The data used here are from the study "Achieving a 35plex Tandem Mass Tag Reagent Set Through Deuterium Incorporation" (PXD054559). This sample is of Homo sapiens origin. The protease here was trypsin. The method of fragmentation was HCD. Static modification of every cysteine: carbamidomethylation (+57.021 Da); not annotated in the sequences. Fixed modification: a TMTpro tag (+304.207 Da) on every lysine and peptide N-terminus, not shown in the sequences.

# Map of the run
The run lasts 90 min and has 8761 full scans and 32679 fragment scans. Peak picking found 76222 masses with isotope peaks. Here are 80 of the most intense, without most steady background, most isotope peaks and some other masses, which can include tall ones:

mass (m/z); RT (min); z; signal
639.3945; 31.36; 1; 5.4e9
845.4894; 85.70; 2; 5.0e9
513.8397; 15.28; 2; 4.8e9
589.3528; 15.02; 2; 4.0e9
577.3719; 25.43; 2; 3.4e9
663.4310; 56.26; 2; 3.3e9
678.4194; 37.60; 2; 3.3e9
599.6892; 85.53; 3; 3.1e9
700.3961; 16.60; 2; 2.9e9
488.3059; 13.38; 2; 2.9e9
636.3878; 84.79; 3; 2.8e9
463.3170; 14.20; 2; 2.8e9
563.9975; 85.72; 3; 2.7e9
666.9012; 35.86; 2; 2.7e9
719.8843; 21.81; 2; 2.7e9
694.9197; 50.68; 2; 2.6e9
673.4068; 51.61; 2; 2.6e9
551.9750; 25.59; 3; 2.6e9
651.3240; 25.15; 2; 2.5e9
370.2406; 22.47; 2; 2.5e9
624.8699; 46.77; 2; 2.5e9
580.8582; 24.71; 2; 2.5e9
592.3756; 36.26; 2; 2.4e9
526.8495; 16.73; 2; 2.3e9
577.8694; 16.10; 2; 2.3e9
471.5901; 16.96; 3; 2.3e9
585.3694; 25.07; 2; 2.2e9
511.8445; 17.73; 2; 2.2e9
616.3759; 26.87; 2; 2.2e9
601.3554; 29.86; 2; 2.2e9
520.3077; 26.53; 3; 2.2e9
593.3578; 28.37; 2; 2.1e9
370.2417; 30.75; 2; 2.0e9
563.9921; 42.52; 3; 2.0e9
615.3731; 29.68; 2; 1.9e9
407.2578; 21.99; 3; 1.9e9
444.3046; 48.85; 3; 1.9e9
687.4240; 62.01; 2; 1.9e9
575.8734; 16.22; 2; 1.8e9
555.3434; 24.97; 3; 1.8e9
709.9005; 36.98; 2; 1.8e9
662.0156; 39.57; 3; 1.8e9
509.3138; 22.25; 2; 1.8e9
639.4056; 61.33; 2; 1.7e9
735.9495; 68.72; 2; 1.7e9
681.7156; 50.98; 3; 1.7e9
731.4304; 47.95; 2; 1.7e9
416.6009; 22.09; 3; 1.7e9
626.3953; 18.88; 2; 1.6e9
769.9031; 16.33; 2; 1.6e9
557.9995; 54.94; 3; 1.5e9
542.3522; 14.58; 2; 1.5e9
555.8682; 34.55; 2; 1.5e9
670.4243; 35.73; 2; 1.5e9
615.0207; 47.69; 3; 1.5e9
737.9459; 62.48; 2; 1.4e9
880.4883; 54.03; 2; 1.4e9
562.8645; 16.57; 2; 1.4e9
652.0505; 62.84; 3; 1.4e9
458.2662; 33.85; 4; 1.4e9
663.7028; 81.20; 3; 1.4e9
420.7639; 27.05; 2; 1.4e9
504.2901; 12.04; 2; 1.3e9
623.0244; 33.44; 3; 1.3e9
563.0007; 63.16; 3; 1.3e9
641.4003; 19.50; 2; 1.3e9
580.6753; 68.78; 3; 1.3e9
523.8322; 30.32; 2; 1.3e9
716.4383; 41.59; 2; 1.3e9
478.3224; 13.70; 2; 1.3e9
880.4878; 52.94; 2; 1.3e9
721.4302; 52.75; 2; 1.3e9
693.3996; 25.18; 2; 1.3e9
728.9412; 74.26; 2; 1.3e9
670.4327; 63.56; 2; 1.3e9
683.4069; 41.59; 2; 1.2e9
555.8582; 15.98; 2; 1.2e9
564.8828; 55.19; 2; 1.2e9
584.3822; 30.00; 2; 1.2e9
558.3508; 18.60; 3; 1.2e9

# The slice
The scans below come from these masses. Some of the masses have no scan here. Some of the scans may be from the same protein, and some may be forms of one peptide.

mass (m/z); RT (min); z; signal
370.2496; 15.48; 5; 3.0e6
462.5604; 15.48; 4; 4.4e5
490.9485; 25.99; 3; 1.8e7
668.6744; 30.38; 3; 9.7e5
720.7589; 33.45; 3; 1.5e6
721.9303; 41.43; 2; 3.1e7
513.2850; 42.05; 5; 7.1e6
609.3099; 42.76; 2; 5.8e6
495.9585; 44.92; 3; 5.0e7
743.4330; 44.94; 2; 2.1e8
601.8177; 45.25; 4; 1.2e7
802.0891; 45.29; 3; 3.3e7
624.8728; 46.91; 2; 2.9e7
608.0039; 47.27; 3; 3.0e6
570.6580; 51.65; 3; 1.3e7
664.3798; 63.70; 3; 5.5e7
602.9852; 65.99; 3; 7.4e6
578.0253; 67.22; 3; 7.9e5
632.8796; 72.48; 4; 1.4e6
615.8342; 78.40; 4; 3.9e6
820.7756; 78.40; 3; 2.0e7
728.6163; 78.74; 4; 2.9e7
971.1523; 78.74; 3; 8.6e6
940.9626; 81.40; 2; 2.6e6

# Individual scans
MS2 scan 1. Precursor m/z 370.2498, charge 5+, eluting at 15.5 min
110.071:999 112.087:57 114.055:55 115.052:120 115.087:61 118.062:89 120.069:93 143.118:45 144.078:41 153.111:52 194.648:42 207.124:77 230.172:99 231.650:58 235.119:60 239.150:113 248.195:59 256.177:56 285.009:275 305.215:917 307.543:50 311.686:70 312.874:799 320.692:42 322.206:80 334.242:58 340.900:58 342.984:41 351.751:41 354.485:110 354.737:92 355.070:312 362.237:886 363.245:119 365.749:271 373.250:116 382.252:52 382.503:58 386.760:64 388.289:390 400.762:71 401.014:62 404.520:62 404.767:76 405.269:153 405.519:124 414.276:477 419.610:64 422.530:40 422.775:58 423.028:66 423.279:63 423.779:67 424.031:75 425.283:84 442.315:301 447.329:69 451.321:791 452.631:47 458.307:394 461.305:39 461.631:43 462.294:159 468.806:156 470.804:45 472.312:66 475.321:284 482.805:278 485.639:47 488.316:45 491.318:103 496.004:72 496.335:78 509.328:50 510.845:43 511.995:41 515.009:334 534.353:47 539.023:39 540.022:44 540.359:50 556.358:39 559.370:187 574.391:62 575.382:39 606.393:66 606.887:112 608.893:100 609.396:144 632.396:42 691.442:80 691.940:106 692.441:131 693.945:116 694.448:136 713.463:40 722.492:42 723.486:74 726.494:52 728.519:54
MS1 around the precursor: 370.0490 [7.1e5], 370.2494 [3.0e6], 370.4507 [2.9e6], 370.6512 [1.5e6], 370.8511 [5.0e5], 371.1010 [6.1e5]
Putative peptide: GLVRPHKK
ID confidence: 90%
Alternatives: none in contention
Matched peaks: 110.071 -> imm H; 305.215 -> cleaved tag; 362.237 -> b1; 451.321 -> y1; 414.276 -> b5(2+); 458.307 -> y6(3+); 442.315 -> y2(2+); 475.321 -> b2; 482.805 -> b6(2+); 365.749 -> b4(2+); 559.370 -> y4(2+); 405.269 -> b5-H2O(2+); 373.250 -> y4(3+); 425.283 -> y5(3+); 322.206 -> b6(3+); 496.335 -> y7(3+) M+1; 207.124 -> int. PH-CO; 496.004 -> y7(3+); 447.329 -> a2; 574.391 -> b3; 235.119 -> int. PH; 340.900 -> y3(3+); 334.242 -> a1; 112.087 -> imm R-NH3; 256.177 -> int. VR; 510.845 -> y3(2+); 713.463 -> b4-NH3

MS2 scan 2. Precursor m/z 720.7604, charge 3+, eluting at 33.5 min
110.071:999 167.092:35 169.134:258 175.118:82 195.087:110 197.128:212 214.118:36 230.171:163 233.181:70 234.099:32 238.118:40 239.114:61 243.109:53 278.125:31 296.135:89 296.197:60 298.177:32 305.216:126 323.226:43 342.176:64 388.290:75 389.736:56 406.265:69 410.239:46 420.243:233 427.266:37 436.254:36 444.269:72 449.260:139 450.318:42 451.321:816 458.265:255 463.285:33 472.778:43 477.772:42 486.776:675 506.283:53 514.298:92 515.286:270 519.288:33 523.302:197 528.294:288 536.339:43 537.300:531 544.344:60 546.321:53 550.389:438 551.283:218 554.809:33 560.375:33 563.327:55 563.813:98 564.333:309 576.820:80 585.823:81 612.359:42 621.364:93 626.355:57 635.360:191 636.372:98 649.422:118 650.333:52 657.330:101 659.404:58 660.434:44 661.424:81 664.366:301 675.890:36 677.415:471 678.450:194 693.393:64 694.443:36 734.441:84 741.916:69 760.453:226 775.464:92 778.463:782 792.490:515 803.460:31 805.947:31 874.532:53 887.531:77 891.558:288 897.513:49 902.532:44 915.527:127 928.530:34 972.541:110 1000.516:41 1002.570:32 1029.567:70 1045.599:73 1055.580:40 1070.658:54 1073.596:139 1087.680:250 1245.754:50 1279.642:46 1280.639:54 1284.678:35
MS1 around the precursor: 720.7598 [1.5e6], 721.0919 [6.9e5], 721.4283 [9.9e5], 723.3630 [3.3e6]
Putative peptide: TGTITHGTPVVNQVK
ID confidence: 99%
Alternatives: none in contention
Matched peaks: 110.071 -> imm H; 451.321 -> y1; 778.463 -> b5; 486.776 -> b7(2+); 537.300 -> b8(2+); 792.490 -> y4; 677.415 -> b4; 550.389 -> y2; 564.333 -> b3; 528.294 -> b8-H2O(2+); 891.558 -> y5; 169.134 -> int. PV-CO; 458.265 -> b6(2+); 1087.680 -> y7; 760.453 -> b5-H2O; 197.128 -> int. PV; 678.450 -> y3; 635.360 -> b10(2+); 1073.596 -> b8; 449.260 -> b6-H2O(2+); 915.527 -> b6; 305.216 -> cleaved tag; 649.422 -> a4; 195.087 -> int. HG; 972.541 -> b7; 775.464 -> y4-NH3; 296.135 -> int. THG; 661.424 -> y3-NH3; 585.823 -> b9(2+); 576.820 -> b9-H2O(2+); 887.531 -> a6; 1045.599 -> a8; 406.265 -> b1; 741.916 -> b12(2+); 342.176 -> int. VNQ; 239.114 -> int. TH; 296.197 -> int. PVV; 544.344 -> y7(2+); 659.404 -> b4-H2O; 626.355 -> b10-H2O(2+); 1070.658 -> y7-NH3; 243.109 -> int. NQ; 874.532 -> y5-NH3; 546.321 -> b3-H2O; 1245.754 -> y9; 897.513 -> b6-H2O; 410.239 -> int. PVVN; 660.434 -> y3-H2O; 536.339 -> a3; 477.772 -> b7-H2O(2+); 1055.580 -> b8-H2O; 214.118 -> int. VN; 675.890 -> b11-H2O(2+); 167.092 -> int. HG-CO; 463.285 -> b2; 298.177 -> int. TPV; 278.125 -> int. THG-H2O; 805.947 -> b13(2+)

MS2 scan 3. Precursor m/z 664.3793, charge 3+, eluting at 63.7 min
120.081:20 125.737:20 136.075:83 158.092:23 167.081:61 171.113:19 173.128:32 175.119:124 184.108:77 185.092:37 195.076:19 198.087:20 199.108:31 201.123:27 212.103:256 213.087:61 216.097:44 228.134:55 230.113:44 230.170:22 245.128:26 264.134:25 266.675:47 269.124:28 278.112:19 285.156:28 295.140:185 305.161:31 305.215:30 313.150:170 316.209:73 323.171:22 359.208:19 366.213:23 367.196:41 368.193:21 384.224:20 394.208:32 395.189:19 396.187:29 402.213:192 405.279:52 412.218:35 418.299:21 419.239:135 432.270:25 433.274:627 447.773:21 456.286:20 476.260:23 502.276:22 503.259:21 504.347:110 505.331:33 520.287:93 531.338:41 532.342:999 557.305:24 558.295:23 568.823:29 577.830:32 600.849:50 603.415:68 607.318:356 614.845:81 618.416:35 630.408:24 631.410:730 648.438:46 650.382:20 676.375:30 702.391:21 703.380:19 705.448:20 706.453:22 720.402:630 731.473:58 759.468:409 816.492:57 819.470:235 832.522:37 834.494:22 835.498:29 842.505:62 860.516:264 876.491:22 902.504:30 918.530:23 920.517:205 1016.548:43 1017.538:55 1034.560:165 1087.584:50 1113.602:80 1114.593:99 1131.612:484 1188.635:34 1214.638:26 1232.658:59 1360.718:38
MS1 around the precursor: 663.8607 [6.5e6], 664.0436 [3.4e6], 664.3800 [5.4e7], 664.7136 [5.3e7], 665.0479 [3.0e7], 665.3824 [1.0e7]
Putative peptide: QVVQTPNTVLSTPFR
ID confidence: 99%
Alternatives: none in contention
Matched peaks: 532.342 -> b2; 631.410 -> b3; 720.402 -> y6; 433.274 -> b1; 1131.612 -> y10; 759.468 -> b4; 607.318 -> y5; 860.516 -> b5; 212.103 -> int. PN; 819.470 -> y7; 920.517 -> y8; 402.213 -> y3-NH3; 295.140 -> int. TPN-H2O; 313.150 -> int. TPN; 1034.560 -> y9; 419.239 -> y3; 175.119 -> y1; 504.347 -> a2; 1114.593 -> y10-NH3; 520.287 -> y4; 1113.602 -> y10-H2O; 184.108 -> int. PN-CO; 603.415 -> a3; 842.505 -> b5-H2O; 1232.658 -> y11; 731.473 -> a4; 1017.538 -> y9-NH3; 228.134 -> int. VQ; 405.279 -> a1; 230.113 -> int. QT; 216.097 -> int. NT; 1016.548 -> y9-H2O; 1360.718 -> y12; 832.522 -> a5; 412.218 -> int. PNTV; 173.128 -> int. TV-CO; 305.161 -> y2-NH3; 199.108 -> int. TP; 305.215 -> cleaved tag; 902.504 -> y8-H2O; 201.123 -> int. TV; 245.128 -> int. PF; 557.305 -> y10-H2O(2+); 158.092 -> y1-NH3; 502.276 -> y4-H2O; 503.259 -> y4-NH3; 702.391 -> y6-H2O; 120.081 -> imm F; 198.087 -> int. NT-H2O; 171.113 -> int. TP-CO; 703.380 -> y6-NH3

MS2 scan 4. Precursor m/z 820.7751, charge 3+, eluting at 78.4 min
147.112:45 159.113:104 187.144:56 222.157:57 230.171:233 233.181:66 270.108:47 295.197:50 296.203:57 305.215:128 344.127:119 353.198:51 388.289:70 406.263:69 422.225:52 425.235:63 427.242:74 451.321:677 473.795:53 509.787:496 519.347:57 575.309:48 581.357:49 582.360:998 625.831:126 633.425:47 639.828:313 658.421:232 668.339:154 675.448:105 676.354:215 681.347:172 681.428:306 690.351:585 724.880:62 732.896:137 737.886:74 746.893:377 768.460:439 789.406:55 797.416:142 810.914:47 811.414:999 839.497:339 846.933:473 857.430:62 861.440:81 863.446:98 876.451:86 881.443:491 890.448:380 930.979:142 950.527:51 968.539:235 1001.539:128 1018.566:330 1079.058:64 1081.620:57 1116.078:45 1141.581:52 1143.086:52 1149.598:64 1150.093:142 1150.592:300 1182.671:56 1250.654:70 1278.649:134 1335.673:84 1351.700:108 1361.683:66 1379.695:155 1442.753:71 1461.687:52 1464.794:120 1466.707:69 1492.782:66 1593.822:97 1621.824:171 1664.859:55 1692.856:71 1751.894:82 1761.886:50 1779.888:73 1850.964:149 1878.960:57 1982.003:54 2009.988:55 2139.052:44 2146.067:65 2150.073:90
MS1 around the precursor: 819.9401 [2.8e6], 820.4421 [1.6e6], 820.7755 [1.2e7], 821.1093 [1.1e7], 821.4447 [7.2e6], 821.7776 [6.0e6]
Putative peptide: TIRPMDMETIEASVMK
ID confidence: 99%
Alternatives: none in contention
Matched peaks: 811.414 -> b11(2+); 582.360 -> y2; 451.321 -> y1; 690.351 -> b9(2+); 509.787 -> b6(2+); 881.443 -> b13-H2O(2+); 846.933 -> b12(2+); 768.460 -> y4; 890.448 -> b13(2+); 746.893 -> b10(2+); 839.497 -> y5; 1018.566 -> b6; 639.828 -> b8(2+); 681.428 -> y3; 968.539 -> y6; 658.421 -> b3-NH3; 681.347 -> b9-H2O(2+); 1621.824 -> b11; 1379.695 -> b9; 1850.964 -> a14; 930.979 -> b14-H2O(2+); 1278.649 -> b8; 1001.539 -> b6-NH3; 305.215 -> cleaved tag; 1464.794 -> a10; 344.127 -> int. PMD; 1351.700 -> a9; 675.448 -> b3; 1593.822 -> a11; 1751.894 -> a13; 737.886 -> b10-H2O(2+); 1779.888 -> b13; 1442.753 -> y10; 1692.856 -> b12; 1250.654 -> a8; 406.263 -> b1; 1361.683 -> b9-H2O; 1492.782 -> b10; 1149.598 -> b7; 519.347 -> b2; 1081.620 -> y7; 1878.960 -> b14; 1182.671 -> y8; 1664.859 -> a12; 2009.988 -> b15; 1982.003 -> a15; 950.527 -> y6-H2O; 1761.886 -> b13-H2O; 575.309 -> b7(2+)

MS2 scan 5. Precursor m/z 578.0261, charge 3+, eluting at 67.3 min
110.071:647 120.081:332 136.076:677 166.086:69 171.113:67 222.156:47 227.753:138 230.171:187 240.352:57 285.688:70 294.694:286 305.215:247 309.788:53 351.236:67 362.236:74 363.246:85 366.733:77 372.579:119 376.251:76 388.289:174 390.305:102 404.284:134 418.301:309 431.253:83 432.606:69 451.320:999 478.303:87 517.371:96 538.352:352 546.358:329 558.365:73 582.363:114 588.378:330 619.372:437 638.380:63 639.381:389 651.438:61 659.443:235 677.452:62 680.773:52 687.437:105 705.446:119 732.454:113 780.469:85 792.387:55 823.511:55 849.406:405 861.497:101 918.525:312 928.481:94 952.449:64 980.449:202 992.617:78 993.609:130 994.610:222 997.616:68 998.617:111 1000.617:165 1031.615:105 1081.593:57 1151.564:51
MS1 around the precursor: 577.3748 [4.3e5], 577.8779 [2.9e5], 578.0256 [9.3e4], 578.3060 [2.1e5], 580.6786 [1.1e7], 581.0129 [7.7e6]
Putative peptide: VTNIEGLLHK
ID confidence: 99%
Alternatives: none in contention
Matched peaks: 451.320 -> y1; 110.071 -> imm H; 619.372 -> b3; 588.378 -> y2; 918.525 -> b6; 294.694 -> y2(2+); 305.215 -> cleaved tag; 1000.617 -> y6; 404.284 -> b1; 732.454 -> b4; 1031.615 -> b7; 861.497 -> b5; 351.236 -> y3(2+)
Likely co-fragmented peptide: GWEDGMLGMK (3+, m/z 577.97): 582.363 -> y2; 639.381 -> y3; 792.387 -> b4; 849.406 -> b5; 980.449 -> b6

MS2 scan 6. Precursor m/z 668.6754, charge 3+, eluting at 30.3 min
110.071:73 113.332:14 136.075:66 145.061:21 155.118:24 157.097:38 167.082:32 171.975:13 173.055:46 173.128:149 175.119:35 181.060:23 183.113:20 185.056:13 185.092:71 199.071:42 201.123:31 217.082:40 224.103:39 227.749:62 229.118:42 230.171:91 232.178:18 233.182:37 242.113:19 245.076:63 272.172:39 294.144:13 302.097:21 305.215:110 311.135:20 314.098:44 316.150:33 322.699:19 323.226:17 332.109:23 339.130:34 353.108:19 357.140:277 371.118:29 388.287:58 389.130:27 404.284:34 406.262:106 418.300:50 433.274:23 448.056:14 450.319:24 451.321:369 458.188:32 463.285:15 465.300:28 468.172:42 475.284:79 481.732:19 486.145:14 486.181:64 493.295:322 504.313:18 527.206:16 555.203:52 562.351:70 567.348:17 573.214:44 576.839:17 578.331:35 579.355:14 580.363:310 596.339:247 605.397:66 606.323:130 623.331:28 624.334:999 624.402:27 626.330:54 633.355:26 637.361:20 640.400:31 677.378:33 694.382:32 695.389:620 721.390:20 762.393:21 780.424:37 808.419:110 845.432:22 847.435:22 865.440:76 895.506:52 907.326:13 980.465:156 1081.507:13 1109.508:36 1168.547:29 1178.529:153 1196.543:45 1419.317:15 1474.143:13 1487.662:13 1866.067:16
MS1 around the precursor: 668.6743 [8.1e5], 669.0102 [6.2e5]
Putative peptide: TSMPSGDESIDEK
ID confidence: 99%
Alternatives: none in contention
Matched peaks: 624.334 -> b3; 695.389 -> y3; 451.321 -> y1; 493.295 -> b2; 580.363 -> y2; 357.140 -> int. PSGD; 596.339 -> a3; 980.465 -> b7; 1178.529 -> b9-H2O; 173.128 -> int. SI-CO; 606.323 -> b3-H2O; 305.215 -> cleaved tag; 808.419 -> b5; 406.262 -> b1; 475.284 -> b2-H2O; 865.440 -> b6; 185.092 -> int. PS; 562.351 -> y2-H2O; 486.181 -> int. PSGDE; 245.076 -> int. DE; 895.506 -> y5; 173.055 -> int. GD; 1196.543 -> b9; 573.214 -> int. PSGDES; 314.098 -> int. DES-H2O; 199.071 -> int. ES-H2O; 229.118 -> int. ID; 217.082 -> int. ES; 224.103 -> int. PSG-H2O; 157.097 -> int. PS-CO; 780.424 -> a5; 1109.508 -> b8; 316.150 -> int. SID; 677.378 -> y3-H2O; 167.082 -> int. PS-H2O; 201.123 -> int. SI; 1168.547 -> a9; 465.300 -> a2; 389.130 -> int. SGDE; 332.109 -> int. DES; 847.435 -> b6-H2O; 302.097 -> int. GDE; 145.061 -> int. SG; 721.390 -> b4; 183.113 -> int. SI-H2O; 242.113 -> int. PSG

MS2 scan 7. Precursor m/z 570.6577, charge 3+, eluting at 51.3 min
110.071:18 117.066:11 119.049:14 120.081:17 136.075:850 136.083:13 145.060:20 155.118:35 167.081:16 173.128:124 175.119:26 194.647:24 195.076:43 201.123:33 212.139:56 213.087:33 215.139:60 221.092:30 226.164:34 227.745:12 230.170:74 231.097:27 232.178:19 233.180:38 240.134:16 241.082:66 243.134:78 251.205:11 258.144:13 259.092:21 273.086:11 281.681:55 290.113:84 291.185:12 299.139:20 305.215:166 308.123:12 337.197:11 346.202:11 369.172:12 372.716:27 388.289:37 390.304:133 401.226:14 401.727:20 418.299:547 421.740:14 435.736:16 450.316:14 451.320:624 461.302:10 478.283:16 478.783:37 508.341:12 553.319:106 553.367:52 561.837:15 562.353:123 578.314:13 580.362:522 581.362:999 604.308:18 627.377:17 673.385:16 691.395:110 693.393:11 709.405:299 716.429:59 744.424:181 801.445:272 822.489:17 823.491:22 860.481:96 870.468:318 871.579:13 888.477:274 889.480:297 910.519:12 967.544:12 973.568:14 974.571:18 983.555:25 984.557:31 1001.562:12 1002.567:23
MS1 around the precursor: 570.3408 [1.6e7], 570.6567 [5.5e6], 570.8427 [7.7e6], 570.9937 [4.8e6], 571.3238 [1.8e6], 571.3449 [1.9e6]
Putative peptide: IYYGSLEEK
ID confidence: 99%
Alternatives: none in contention
Matched peaks: 581.362 -> b2; 136.075 -> imm Y; 451.320 -> y1; 418.299 -> b1; 580.362 -> y2; 870.468 -> b5-H2O; 709.405 -> y3; 889.480 -> b5 M+1; 888.477 -> b5; 801.445 -> b4; 744.424 -> b3; 305.215 -> cleaved tag; 390.304 -> a1; 173.128 -> int. SL-CO; 562.353 -> y2-H2O; 691.395 -> y3-H2O; 860.481 -> a5; 290.113 -> int. YGS-H2O; 243.134 -> int. LE; 241.082 -> int. EE-H2O; 215.139 -> int. LE-CO; 716.429 -> a3; 281.681 -> y2-H2O(2+); 553.367 -> a2; 226.164 -> y1(2+); 201.123 -> int. SL; 984.557 -> b6-H2O M+1; 221.092 -> int. YG; 231.097 -> int. EE-CO; 983.555 -> b6-H2O; 259.092 -> int. EE; 145.060 -> int. GS; 822.489 -> y4; 240.134 -> int. GSL-H2O; 973.568 -> a6; 258.144 -> int. GSL; 308.123 -> int. YGS; 1001.562 -> b6; 346.202 -> y3-H2O(2+); 117.066 -> int. GS-CO

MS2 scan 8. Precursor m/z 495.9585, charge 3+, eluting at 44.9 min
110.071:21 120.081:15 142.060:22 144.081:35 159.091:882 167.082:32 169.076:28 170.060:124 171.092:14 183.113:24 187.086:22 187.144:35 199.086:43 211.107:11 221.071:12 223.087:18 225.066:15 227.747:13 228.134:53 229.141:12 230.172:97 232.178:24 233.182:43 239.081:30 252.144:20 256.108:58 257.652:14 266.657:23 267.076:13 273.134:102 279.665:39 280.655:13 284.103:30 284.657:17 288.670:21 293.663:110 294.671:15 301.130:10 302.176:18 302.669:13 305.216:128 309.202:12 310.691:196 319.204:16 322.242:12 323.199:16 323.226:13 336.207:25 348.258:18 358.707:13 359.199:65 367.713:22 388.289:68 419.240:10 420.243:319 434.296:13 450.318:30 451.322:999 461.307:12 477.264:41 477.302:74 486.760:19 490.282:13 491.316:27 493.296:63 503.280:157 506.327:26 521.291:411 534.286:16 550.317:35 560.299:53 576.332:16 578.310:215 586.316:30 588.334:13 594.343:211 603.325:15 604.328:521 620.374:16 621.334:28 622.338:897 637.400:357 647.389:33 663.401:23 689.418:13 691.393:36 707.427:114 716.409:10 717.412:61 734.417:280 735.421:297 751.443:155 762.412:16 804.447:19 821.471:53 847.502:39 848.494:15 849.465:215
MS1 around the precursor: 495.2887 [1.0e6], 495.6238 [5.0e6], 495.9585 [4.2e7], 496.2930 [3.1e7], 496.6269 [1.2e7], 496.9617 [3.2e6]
Putative peptide: DTTLNWK
ID confidence: 99%
Alternatives: none in contention
Matched peaks: 451.322 -> y1; 622.338 -> b3; 159.091 -> imm W; 604.328 -> b3-H2O; 521.291 -> b2; 637.400 -> y2; 420.243 -> b1; 735.421 -> b4; 734.417 -> y3-NH3; 849.465 -> b5; 594.343 -> a3; 310.691 -> y2-NH3(2+); 503.280 -> b2-H2O; 751.443 -> y3; 305.216 -> cleaved tag; 707.427 -> a4; 273.134 -> int. NW-CO; 493.296 -> a2; 717.412 -> b4-H2O; 228.134 -> int. LN; 821.471 -> a5; 847.502 -> y4-NH3; 367.713 -> y3-NH3(2+); 620.374 -> y2-NH3; 319.204 -> y2(2+); 434.296 -> y1-NH3; 490.282 -> precursor-NH3(3+); 301.130 -> int. NW

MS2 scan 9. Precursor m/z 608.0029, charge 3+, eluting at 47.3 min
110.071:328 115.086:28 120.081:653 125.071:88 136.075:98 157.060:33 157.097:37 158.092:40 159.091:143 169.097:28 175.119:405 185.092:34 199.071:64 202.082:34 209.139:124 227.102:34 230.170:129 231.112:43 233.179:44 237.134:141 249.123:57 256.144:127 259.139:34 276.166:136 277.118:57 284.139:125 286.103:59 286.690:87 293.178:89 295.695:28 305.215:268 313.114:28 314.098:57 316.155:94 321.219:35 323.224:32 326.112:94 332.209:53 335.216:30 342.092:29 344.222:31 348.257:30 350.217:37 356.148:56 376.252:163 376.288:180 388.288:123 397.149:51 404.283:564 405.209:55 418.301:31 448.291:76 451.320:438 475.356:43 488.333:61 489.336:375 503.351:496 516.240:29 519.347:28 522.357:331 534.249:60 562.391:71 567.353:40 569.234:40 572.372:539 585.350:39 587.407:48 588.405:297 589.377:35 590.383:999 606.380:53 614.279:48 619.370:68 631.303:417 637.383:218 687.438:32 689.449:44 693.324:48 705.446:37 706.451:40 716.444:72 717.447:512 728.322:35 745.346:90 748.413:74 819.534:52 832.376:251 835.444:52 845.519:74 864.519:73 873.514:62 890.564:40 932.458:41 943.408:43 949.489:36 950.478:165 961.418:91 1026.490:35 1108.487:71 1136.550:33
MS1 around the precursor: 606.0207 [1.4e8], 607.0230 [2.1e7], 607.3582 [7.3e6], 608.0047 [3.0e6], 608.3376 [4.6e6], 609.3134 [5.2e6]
Putative peptide: VVSPWNSE(-18.01)DAK
ID confidence: 45%
Alternatives: VVSPWNS(-18.01)EDAK (confidence 40%); anything else (confidence 15%)
Positional isomers that this scan does not fully resolve.
Matched peaks (first sequence): 590.383 -> b3; 404.283 -> b1; 572.372 -> b3-H2O; 503.351 -> b2; 451.320 -> y1; 522.357 -> y2; 305.215 -> cleaved tag; 637.383 -> y3; 376.288 -> a1; 159.091 -> imm W; 748.413 -> y4; 845.519 -> a5; 562.391 -> a3; 619.370 -> y3-H2O; 873.514 -> b5; 314.098 -> int. SE(-18.01)D; 835.444 -> y5; 475.356 -> a2; 932.458 -> y6-NH3; 949.489 -> y6; 687.438 -> b4; 313.114 -> int. NSE(-18.01)

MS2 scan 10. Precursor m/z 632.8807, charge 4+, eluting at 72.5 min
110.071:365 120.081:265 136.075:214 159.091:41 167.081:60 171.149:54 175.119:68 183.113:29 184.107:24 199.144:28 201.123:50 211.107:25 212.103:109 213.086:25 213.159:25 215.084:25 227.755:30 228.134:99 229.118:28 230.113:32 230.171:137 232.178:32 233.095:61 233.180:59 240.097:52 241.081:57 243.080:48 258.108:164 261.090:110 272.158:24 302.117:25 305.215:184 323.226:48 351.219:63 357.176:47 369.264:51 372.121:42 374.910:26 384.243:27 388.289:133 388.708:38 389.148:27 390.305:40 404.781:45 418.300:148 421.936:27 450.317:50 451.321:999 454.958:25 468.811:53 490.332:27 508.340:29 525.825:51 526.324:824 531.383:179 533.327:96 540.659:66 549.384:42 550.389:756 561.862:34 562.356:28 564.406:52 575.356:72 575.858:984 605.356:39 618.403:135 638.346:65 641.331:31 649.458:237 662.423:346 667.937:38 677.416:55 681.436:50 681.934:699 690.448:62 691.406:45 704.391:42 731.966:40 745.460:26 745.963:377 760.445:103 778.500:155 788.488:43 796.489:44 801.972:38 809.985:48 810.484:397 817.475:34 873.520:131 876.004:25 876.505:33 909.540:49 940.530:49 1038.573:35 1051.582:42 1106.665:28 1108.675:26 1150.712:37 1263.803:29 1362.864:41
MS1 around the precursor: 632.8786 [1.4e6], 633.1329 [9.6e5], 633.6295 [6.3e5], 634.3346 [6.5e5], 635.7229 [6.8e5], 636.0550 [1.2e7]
Putative peptide: KAQDVLVQEMEVVK
ID confidence: 99%
Alternatives: none in contention
Matched peaks: 451.321 -> y1; 575.858 -> b5(2+); 526.324 -> b4(2+); 550.389 -> y2; 681.934 -> b7(2+); 810.484 -> b9(2+); 745.963 -> b8(2+); 649.458 -> y3; 305.215 -> cleaved tag; 258.108 -> int. QE; 778.500 -> y4; 261.090 -> int. EM; 228.134 -> int. VQ; 233.095 -> int. EM-CO; 171.149 -> int. VV-CO; 468.811 -> b3(2+); 240.097 -> int. QE-H2O; 369.264 -> b1(2+); 201.123 -> int. EV-CO; 940.530 -> b11(2+); 909.540 -> y5; 243.080 -> int. EM-H2O; 357.176 -> int. VQE; 404.781 -> b2(2+); 1362.864 -> b7; 801.972 -> b9-NH3(2+); 1150.712 -> b5; 876.505 -> b10(2+) M+1; 230.113 -> int. QE-CO; 1263.803 -> b6; 199.144 -> int. VV; 229.118 -> int. EV; 389.148 -> int. QEM; 211.107 -> int. EV-H2O; 213.159 -> int. VL; 876.004 -> b10(2+)

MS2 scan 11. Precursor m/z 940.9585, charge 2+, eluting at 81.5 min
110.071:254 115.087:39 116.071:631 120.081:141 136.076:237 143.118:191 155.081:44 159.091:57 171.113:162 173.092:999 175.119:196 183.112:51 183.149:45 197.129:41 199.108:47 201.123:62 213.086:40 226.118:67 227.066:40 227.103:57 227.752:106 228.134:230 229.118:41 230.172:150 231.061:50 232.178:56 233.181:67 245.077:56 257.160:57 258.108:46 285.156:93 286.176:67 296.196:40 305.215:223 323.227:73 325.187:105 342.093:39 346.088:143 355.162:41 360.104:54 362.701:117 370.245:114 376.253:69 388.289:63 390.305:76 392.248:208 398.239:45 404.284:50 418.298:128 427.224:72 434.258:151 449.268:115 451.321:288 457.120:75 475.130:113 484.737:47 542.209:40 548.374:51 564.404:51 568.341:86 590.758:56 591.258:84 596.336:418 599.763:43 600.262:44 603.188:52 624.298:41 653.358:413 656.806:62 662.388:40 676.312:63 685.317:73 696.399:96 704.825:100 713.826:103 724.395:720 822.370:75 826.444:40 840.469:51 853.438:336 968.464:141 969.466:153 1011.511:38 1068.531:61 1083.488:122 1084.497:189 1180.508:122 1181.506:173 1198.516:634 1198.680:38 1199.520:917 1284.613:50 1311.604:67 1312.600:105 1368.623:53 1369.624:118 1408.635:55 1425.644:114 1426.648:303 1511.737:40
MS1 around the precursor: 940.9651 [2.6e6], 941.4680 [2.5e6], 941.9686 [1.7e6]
Putative peptide: SGFGAEDDDLGGLGLGP
ID confidence: 99%
Alternatives: none in contention
Matched peaks: 173.092 -> y2; 1199.520 -> b9 M+1; 724.395 -> b5; 1198.516 -> b9; 116.071 -> y1; 596.336 -> b3; 653.358 -> b4; 853.438 -> b6; 228.134 -> int. LGG; 305.215 -> cleaved tag; 392.248 -> b1; 1181.506 -> b9-H2O M+1; 969.466 -> b7 M+1; 346.088 -> int. DDD; 120.081 -> imm F; 968.464 -> b7; 1083.488 -> b8; 1180.508 -> b9-H2O; 449.268 -> b2; 1425.644 -> b12; 475.130 -> int. EDDD; 325.187 -> y4-H2O; 1312.600 -> b10 M+1; 696.399 -> a5; 285.156 -> int. GGLG; 568.341 -> a3; 286.176 -> y3; 1311.604 -> b10; 360.104 -> int. EDD; 1368.623 -> b11; 258.108 -> int. GAE; 155.081 -> y2-H2O; 342.093 -> int. EDD-H2O

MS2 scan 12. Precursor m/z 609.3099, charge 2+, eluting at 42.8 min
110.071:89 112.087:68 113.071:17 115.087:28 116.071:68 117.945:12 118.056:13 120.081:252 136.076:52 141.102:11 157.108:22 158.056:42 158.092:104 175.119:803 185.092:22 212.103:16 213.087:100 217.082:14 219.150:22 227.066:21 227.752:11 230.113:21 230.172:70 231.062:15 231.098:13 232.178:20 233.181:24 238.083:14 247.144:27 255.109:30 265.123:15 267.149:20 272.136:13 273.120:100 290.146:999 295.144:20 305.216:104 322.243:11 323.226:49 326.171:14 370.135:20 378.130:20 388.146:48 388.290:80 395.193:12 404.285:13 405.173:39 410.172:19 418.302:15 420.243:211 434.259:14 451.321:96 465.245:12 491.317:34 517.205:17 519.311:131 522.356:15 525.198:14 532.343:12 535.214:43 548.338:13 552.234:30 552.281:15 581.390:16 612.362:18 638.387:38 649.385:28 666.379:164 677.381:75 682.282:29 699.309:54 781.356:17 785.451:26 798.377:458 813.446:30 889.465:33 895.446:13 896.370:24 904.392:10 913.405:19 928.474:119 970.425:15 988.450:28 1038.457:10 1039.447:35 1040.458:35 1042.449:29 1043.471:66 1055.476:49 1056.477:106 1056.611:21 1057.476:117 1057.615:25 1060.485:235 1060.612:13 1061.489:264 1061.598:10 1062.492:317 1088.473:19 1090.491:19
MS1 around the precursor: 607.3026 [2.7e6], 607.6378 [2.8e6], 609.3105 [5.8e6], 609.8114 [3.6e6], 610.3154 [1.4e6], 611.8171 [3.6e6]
Putative peptide: DVFFDDR
ID confidence: 99%
Alternatives: none in contention
Matched peaks: 290.146 -> y2; 175.119 -> y1; 798.377 -> y6; 120.081 -> imm F; 420.243 -> b1; 666.379 -> b3; 519.311 -> b2; 928.474 -> b5; 158.092 -> y1-NH3; 305.216 -> cleaved tag; 273.120 -> y2-NH3; 112.087 -> imm R-NH3; 699.309 -> y5; 388.146 -> y3-NH3; 535.214 -> y4-NH3; 405.173 -> y3; 638.387 -> a3; 491.317 -> a2; 813.446 -> b4; 682.282 -> y5-NH3; 247.144 -> int. VF; 785.451 -> a4; 157.108 -> y1-H2O; 219.150 -> int. VF-CO; 295.144 -> int. FF; 267.149 -> int. FF-CO; 378.130 -> int. FDD; 410.172 -> int. FFD; 781.356 -> y6-NH3; 231.062 -> int. DD; 525.198 -> int. FFDD; 272.136 -> y2-H2O

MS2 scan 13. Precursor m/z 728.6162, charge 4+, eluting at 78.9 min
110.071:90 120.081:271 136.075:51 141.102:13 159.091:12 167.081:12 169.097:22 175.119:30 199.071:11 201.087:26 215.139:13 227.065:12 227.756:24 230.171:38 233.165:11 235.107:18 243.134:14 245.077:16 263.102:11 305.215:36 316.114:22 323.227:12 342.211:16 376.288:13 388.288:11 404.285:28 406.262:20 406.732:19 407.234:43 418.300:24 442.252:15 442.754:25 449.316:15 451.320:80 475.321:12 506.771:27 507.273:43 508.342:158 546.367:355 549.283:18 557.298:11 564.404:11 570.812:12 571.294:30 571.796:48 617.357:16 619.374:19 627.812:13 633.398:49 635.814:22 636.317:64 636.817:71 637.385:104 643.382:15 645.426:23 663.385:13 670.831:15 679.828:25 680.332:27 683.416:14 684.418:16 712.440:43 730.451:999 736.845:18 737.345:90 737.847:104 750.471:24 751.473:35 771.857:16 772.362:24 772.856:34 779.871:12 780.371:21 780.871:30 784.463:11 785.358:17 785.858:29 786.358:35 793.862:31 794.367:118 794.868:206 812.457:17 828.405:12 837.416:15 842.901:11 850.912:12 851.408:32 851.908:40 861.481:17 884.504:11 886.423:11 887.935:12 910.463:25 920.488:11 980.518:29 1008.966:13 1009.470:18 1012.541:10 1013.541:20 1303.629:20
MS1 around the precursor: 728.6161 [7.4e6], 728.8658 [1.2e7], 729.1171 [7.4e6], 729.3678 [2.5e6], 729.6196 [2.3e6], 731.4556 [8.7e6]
Putative peptide: VAAHEAEEESDNIAEDFLEGK
ID confidence: 99%
Alternatives: none in contention
Matched peaks: 120.081 -> imm F; 508.342 -> y2; 637.385 -> y3; 110.071 -> imm H; 451.320 -> y1; 305.215 -> cleaved tag; 786.358 -> b12-NH3(2+) M+2; 793.862 -> b12(2+); 571.294 -> b8(2+); 785.858 -> b12-NH3(2+) M+1; 404.285 -> b1; 506.771 -> b7(2+); 750.471 -> y4; 635.814 -> b9(2+); 316.114 -> int. AED; 406.732 -> b5(2+); 619.374 -> y3-H2O; 736.845 -> b11(2+); 812.457 -> b5; 785.358 -> b12-NH3(2+); 342.211 -> b4(2+); 442.252 -> b6(2+); 683.416 -> b4; 376.288 -> a1; 475.321 -> b2; 784.463 -> a5; 1012.541 -> b7

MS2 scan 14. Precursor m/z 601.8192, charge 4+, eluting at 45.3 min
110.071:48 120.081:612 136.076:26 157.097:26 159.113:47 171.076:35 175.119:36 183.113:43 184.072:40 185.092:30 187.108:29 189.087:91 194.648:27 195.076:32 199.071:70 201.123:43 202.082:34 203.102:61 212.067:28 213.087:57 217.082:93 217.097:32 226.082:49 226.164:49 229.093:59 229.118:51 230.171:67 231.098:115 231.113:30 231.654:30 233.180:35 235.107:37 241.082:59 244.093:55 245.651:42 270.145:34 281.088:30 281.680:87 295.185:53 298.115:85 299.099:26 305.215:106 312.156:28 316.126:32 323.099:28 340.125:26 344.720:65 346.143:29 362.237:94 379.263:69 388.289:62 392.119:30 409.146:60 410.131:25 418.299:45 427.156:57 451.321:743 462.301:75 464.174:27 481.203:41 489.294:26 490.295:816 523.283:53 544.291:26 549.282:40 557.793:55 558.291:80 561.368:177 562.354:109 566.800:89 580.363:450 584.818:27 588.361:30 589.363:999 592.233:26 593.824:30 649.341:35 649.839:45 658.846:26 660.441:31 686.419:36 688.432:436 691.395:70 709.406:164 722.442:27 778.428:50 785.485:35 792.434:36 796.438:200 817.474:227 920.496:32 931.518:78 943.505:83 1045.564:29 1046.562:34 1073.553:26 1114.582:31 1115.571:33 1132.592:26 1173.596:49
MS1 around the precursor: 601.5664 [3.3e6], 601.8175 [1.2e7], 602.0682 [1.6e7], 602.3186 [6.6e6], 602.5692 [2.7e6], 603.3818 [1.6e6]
Putative peptide: GQVVENNSVTEFSEEK
ID confidence: 99%
Alternatives: none in contention
Matched peaks: 589.363 -> b3; 490.295 -> b2; 451.321 -> y1; 120.081 -> imm F; 580.363 -> y2; 688.432 -> b4; 817.474 -> b5; 796.438 -> y4; 561.368 -> a3; 709.406 -> y3; 231.098 -> int. TE; 562.354 -> y2-H2O; 305.215 -> cleaved tag; 362.237 -> b1; 217.082 -> int. SE; 189.087 -> int. SE-CO; 281.680 -> y2-H2O(2+); 298.115 -> int. NNS-H2O; 943.505 -> y5; 931.518 -> b6; 462.301 -> a2; 691.395 -> y3-H2O; 199.071 -> int. SE-H2O; 203.102 -> int. TE-CO; 229.093 -> int. NN; 213.087 -> int. TE-H2O; 244.093 -> int. EN; 229.118 -> int. VE; 778.428 -> y4-H2O; 226.082 -> int. EN-H2O; 1173.596 -> y7; 226.164 -> y1(2+); 159.113 -> int. SV-CO; 183.113 -> int. VT-H2O; 201.123 -> int. VT; 184.072 -> int. NS-H2O; 235.107 -> int. FS; 202.082 -> int. NS; 1046.562 -> b7 M+1; 1115.571 -> b8-NH3; 217.097 -> int. FS-H2O; 316.126 -> int. NNS; 660.441 -> a4; 1114.582 -> b8-H2O; 187.108 -> int. SV; 1045.564 -> b7; 1132.592 -> b8

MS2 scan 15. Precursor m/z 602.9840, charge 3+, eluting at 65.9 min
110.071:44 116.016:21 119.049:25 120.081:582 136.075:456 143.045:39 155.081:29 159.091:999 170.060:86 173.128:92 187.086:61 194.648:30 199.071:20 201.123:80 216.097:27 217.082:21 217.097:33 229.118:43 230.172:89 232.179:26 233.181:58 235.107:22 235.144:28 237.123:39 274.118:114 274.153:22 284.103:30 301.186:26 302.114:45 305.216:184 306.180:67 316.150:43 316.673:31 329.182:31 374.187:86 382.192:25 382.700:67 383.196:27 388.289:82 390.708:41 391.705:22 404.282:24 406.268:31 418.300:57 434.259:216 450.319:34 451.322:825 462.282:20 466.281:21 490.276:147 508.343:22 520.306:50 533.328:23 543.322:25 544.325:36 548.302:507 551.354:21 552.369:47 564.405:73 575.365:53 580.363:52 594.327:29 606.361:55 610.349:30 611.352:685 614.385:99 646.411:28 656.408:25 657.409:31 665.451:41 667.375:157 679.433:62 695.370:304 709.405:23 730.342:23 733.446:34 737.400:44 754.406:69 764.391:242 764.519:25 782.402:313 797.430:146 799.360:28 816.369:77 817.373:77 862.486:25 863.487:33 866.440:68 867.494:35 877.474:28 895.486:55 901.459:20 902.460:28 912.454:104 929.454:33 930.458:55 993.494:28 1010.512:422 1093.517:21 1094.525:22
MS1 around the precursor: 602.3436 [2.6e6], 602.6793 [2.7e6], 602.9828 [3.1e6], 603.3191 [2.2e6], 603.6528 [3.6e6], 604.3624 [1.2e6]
Putative peptide: ENFSLDWCK
ID confidence: 99%
Alternatives: none in contention
Matched peaks: 159.091 -> imm W; 451.322 -> y1; 611.352 -> y2; 120.081 -> imm F; 548.302 -> b2; 1010.512 -> b6; 782.402 -> b4; 695.370 -> b3; 764.391 -> b4-H2O; 434.259 -> b1; 305.216 -> cleaved tag; 667.375 -> a3; 797.430 -> y3; 274.118 -> int. DW-CO; 912.454 -> y4; 173.128 -> int. SL-CO; 201.123 -> int. SL; 754.406 -> a4; 306.180 -> y2(2+); 895.486 -> b5; 520.306 -> a2; 302.114 -> int. DW; 316.150 -> int. SLD; 229.118 -> int. LD; 390.708 -> y3-NH3(2+); 867.494 -> a5; 217.097 -> int. FS-H2O; 406.268 -> a1; 594.327 -> y2-NH3; 993.494 -> b6-NH3; 877.474 -> b5-H2O; 235.107 -> int. FS

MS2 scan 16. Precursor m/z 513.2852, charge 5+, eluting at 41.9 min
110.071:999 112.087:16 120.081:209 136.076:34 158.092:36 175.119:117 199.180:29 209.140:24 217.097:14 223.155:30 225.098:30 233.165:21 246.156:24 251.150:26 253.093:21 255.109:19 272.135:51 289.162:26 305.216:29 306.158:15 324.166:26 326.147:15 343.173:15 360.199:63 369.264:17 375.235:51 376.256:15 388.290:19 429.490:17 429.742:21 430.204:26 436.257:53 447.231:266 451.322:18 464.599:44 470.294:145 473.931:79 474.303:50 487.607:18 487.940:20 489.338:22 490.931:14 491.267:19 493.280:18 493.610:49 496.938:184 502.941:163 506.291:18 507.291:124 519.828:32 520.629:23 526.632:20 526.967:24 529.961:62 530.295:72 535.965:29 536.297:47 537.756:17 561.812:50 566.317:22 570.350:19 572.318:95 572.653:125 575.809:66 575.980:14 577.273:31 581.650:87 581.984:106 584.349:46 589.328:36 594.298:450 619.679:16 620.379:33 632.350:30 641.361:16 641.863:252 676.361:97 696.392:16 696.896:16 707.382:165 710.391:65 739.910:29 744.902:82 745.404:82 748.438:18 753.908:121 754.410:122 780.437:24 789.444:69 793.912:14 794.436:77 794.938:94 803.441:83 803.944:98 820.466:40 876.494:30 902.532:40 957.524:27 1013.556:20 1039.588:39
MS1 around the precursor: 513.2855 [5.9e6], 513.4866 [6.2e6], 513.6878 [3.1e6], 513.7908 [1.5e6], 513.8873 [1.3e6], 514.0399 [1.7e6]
Putative peptide: KSDVEDHSVHLLFSANR
ID confidence: 99%
Alternatives: none in contention
Matched peaks: 110.071 -> imm H; 594.298 -> y5; 447.231 -> y4; 641.863 -> b6(2+); 120.081 -> imm F; 707.382 -> y6; 502.941 -> b8(3+); 470.294 -> b3(2+); 754.410 -> b8(2+) M+1; 753.908 -> b8(2+); 175.119 -> y1; 581.984 -> b10(3+) M+1; 803.944 -> b9(2+) M+1; 572.318 -> y10(2+); 794.938 -> b9-NH3(2+); 581.650 -> b10(3+); 803.441 -> b9(2+); 745.404 -> b8-H2O(2+) M+1; 744.902 -> b8-H2O(2+); 473.931 -> b7(3+); 794.436 -> b9-H2O(2+); 710.391 -> b7(2+); 360.199 -> y3; 272.135 -> y2-NH3; 536.297 -> b9(3+) M+1; 584.349 -> b5(2+); 820.466 -> y7; 158.092 -> y1-NH3; 519.828 -> b4(2+); 577.273 -> y5-NH3; 223.155 -> int. HL-CO; 225.098 -> int. HS; 305.216 -> cleaved tag; 535.965 -> b9(3+); 957.524 -> y8; 251.150 -> int. HL; 324.166 -> int. HSV; 430.204 -> y4-NH3; 289.162 -> y2; 253.093 -> int. DH; 369.264 -> b1(2+); 112.087 -> imm R-NH3; 306.158 -> int. HSV-H2O; 343.173 -> y3-NH3

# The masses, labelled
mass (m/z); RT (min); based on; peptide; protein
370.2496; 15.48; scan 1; GLVRPHKK; DDX56
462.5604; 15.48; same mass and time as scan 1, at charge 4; GLVRPHKK; DDX56
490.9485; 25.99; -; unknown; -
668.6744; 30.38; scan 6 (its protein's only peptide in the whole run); TSMPSGDESIDEK; ERCC6 (rests on one peptide)
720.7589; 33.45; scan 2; TGTITHGTPVVNQVK; ATP7A
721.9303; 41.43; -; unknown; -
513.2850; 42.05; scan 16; KSDVEDHSVHLLFSANR; DTYMK
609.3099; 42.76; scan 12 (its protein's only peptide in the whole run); DVFFDDR; FOXRED2 (rests on one peptide)
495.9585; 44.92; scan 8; DTTLNWK; DTYMK
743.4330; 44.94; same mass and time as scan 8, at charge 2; DTTLNWK; DTYMK
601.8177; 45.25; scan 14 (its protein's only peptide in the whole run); GQVVENNSVTEFSEEK; RIOK2 (rests on one peptide)
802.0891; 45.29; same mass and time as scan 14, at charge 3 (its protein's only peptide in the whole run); GQVVENNSVTEFSEEK; RIOK2 (rests on one peptide)
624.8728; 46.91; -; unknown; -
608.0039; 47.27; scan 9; VVSPWNSE(-18.01)DAK (site uncertain); PDHB
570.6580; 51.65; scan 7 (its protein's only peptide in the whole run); IYYGSLEEK; PRPF4 (rests on one peptide)
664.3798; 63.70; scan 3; QVVQTPNTVLSTPFR; CDC5L
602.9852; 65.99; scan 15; ENFSLDWCK; DTYMK
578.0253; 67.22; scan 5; VTNIEGLLHK; ATP7A
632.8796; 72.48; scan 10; KAQDVLVQEMEVVK; CDC5L
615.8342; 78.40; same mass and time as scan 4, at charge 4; TIRPMDMETIEASVMK; PDHB
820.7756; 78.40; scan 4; TIRPMDMETIEASVMK; PDHB
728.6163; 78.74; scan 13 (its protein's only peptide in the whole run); VAAHEAEEESDNIAEDFLEGK; VPS37A (rests on one peptide)
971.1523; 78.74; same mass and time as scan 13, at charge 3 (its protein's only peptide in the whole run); VAAHEAEEESDNIAEDFLEGK; VPS37A (rests on one peptide)
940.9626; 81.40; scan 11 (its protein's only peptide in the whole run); SGFGAEDDDLGGLGLGP; POLD2 (rests on one peptide)

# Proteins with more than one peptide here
- Scans 2 and 5: 2 peptides of Copper-transporting ATPase 1 (ATP7A, Q04656). These scans cover residues 1046-1060 and 1123-1132 of its 1500 residues.
- Scans 3 and 10: 2 peptides of Cell division cycle 5-like protein (CDC5L, Q99459). These scans cover residues 400-414 and 631-644 of its 802 residues.
- Scans 4 and 9: 2 peptides of Pyruvate dehydrogenase E1 component subunit beta, mitochondrial (PDHB, P11177). These scans cover residues 174-184 and 270-285 of its 359 residues.
- Scans 8, 15 and 16: 3 peptides of Thymidylate kinase (DTYMK, P23919). These scans cover residues 60-76, 110-118 and 170-176 of its 212 residues.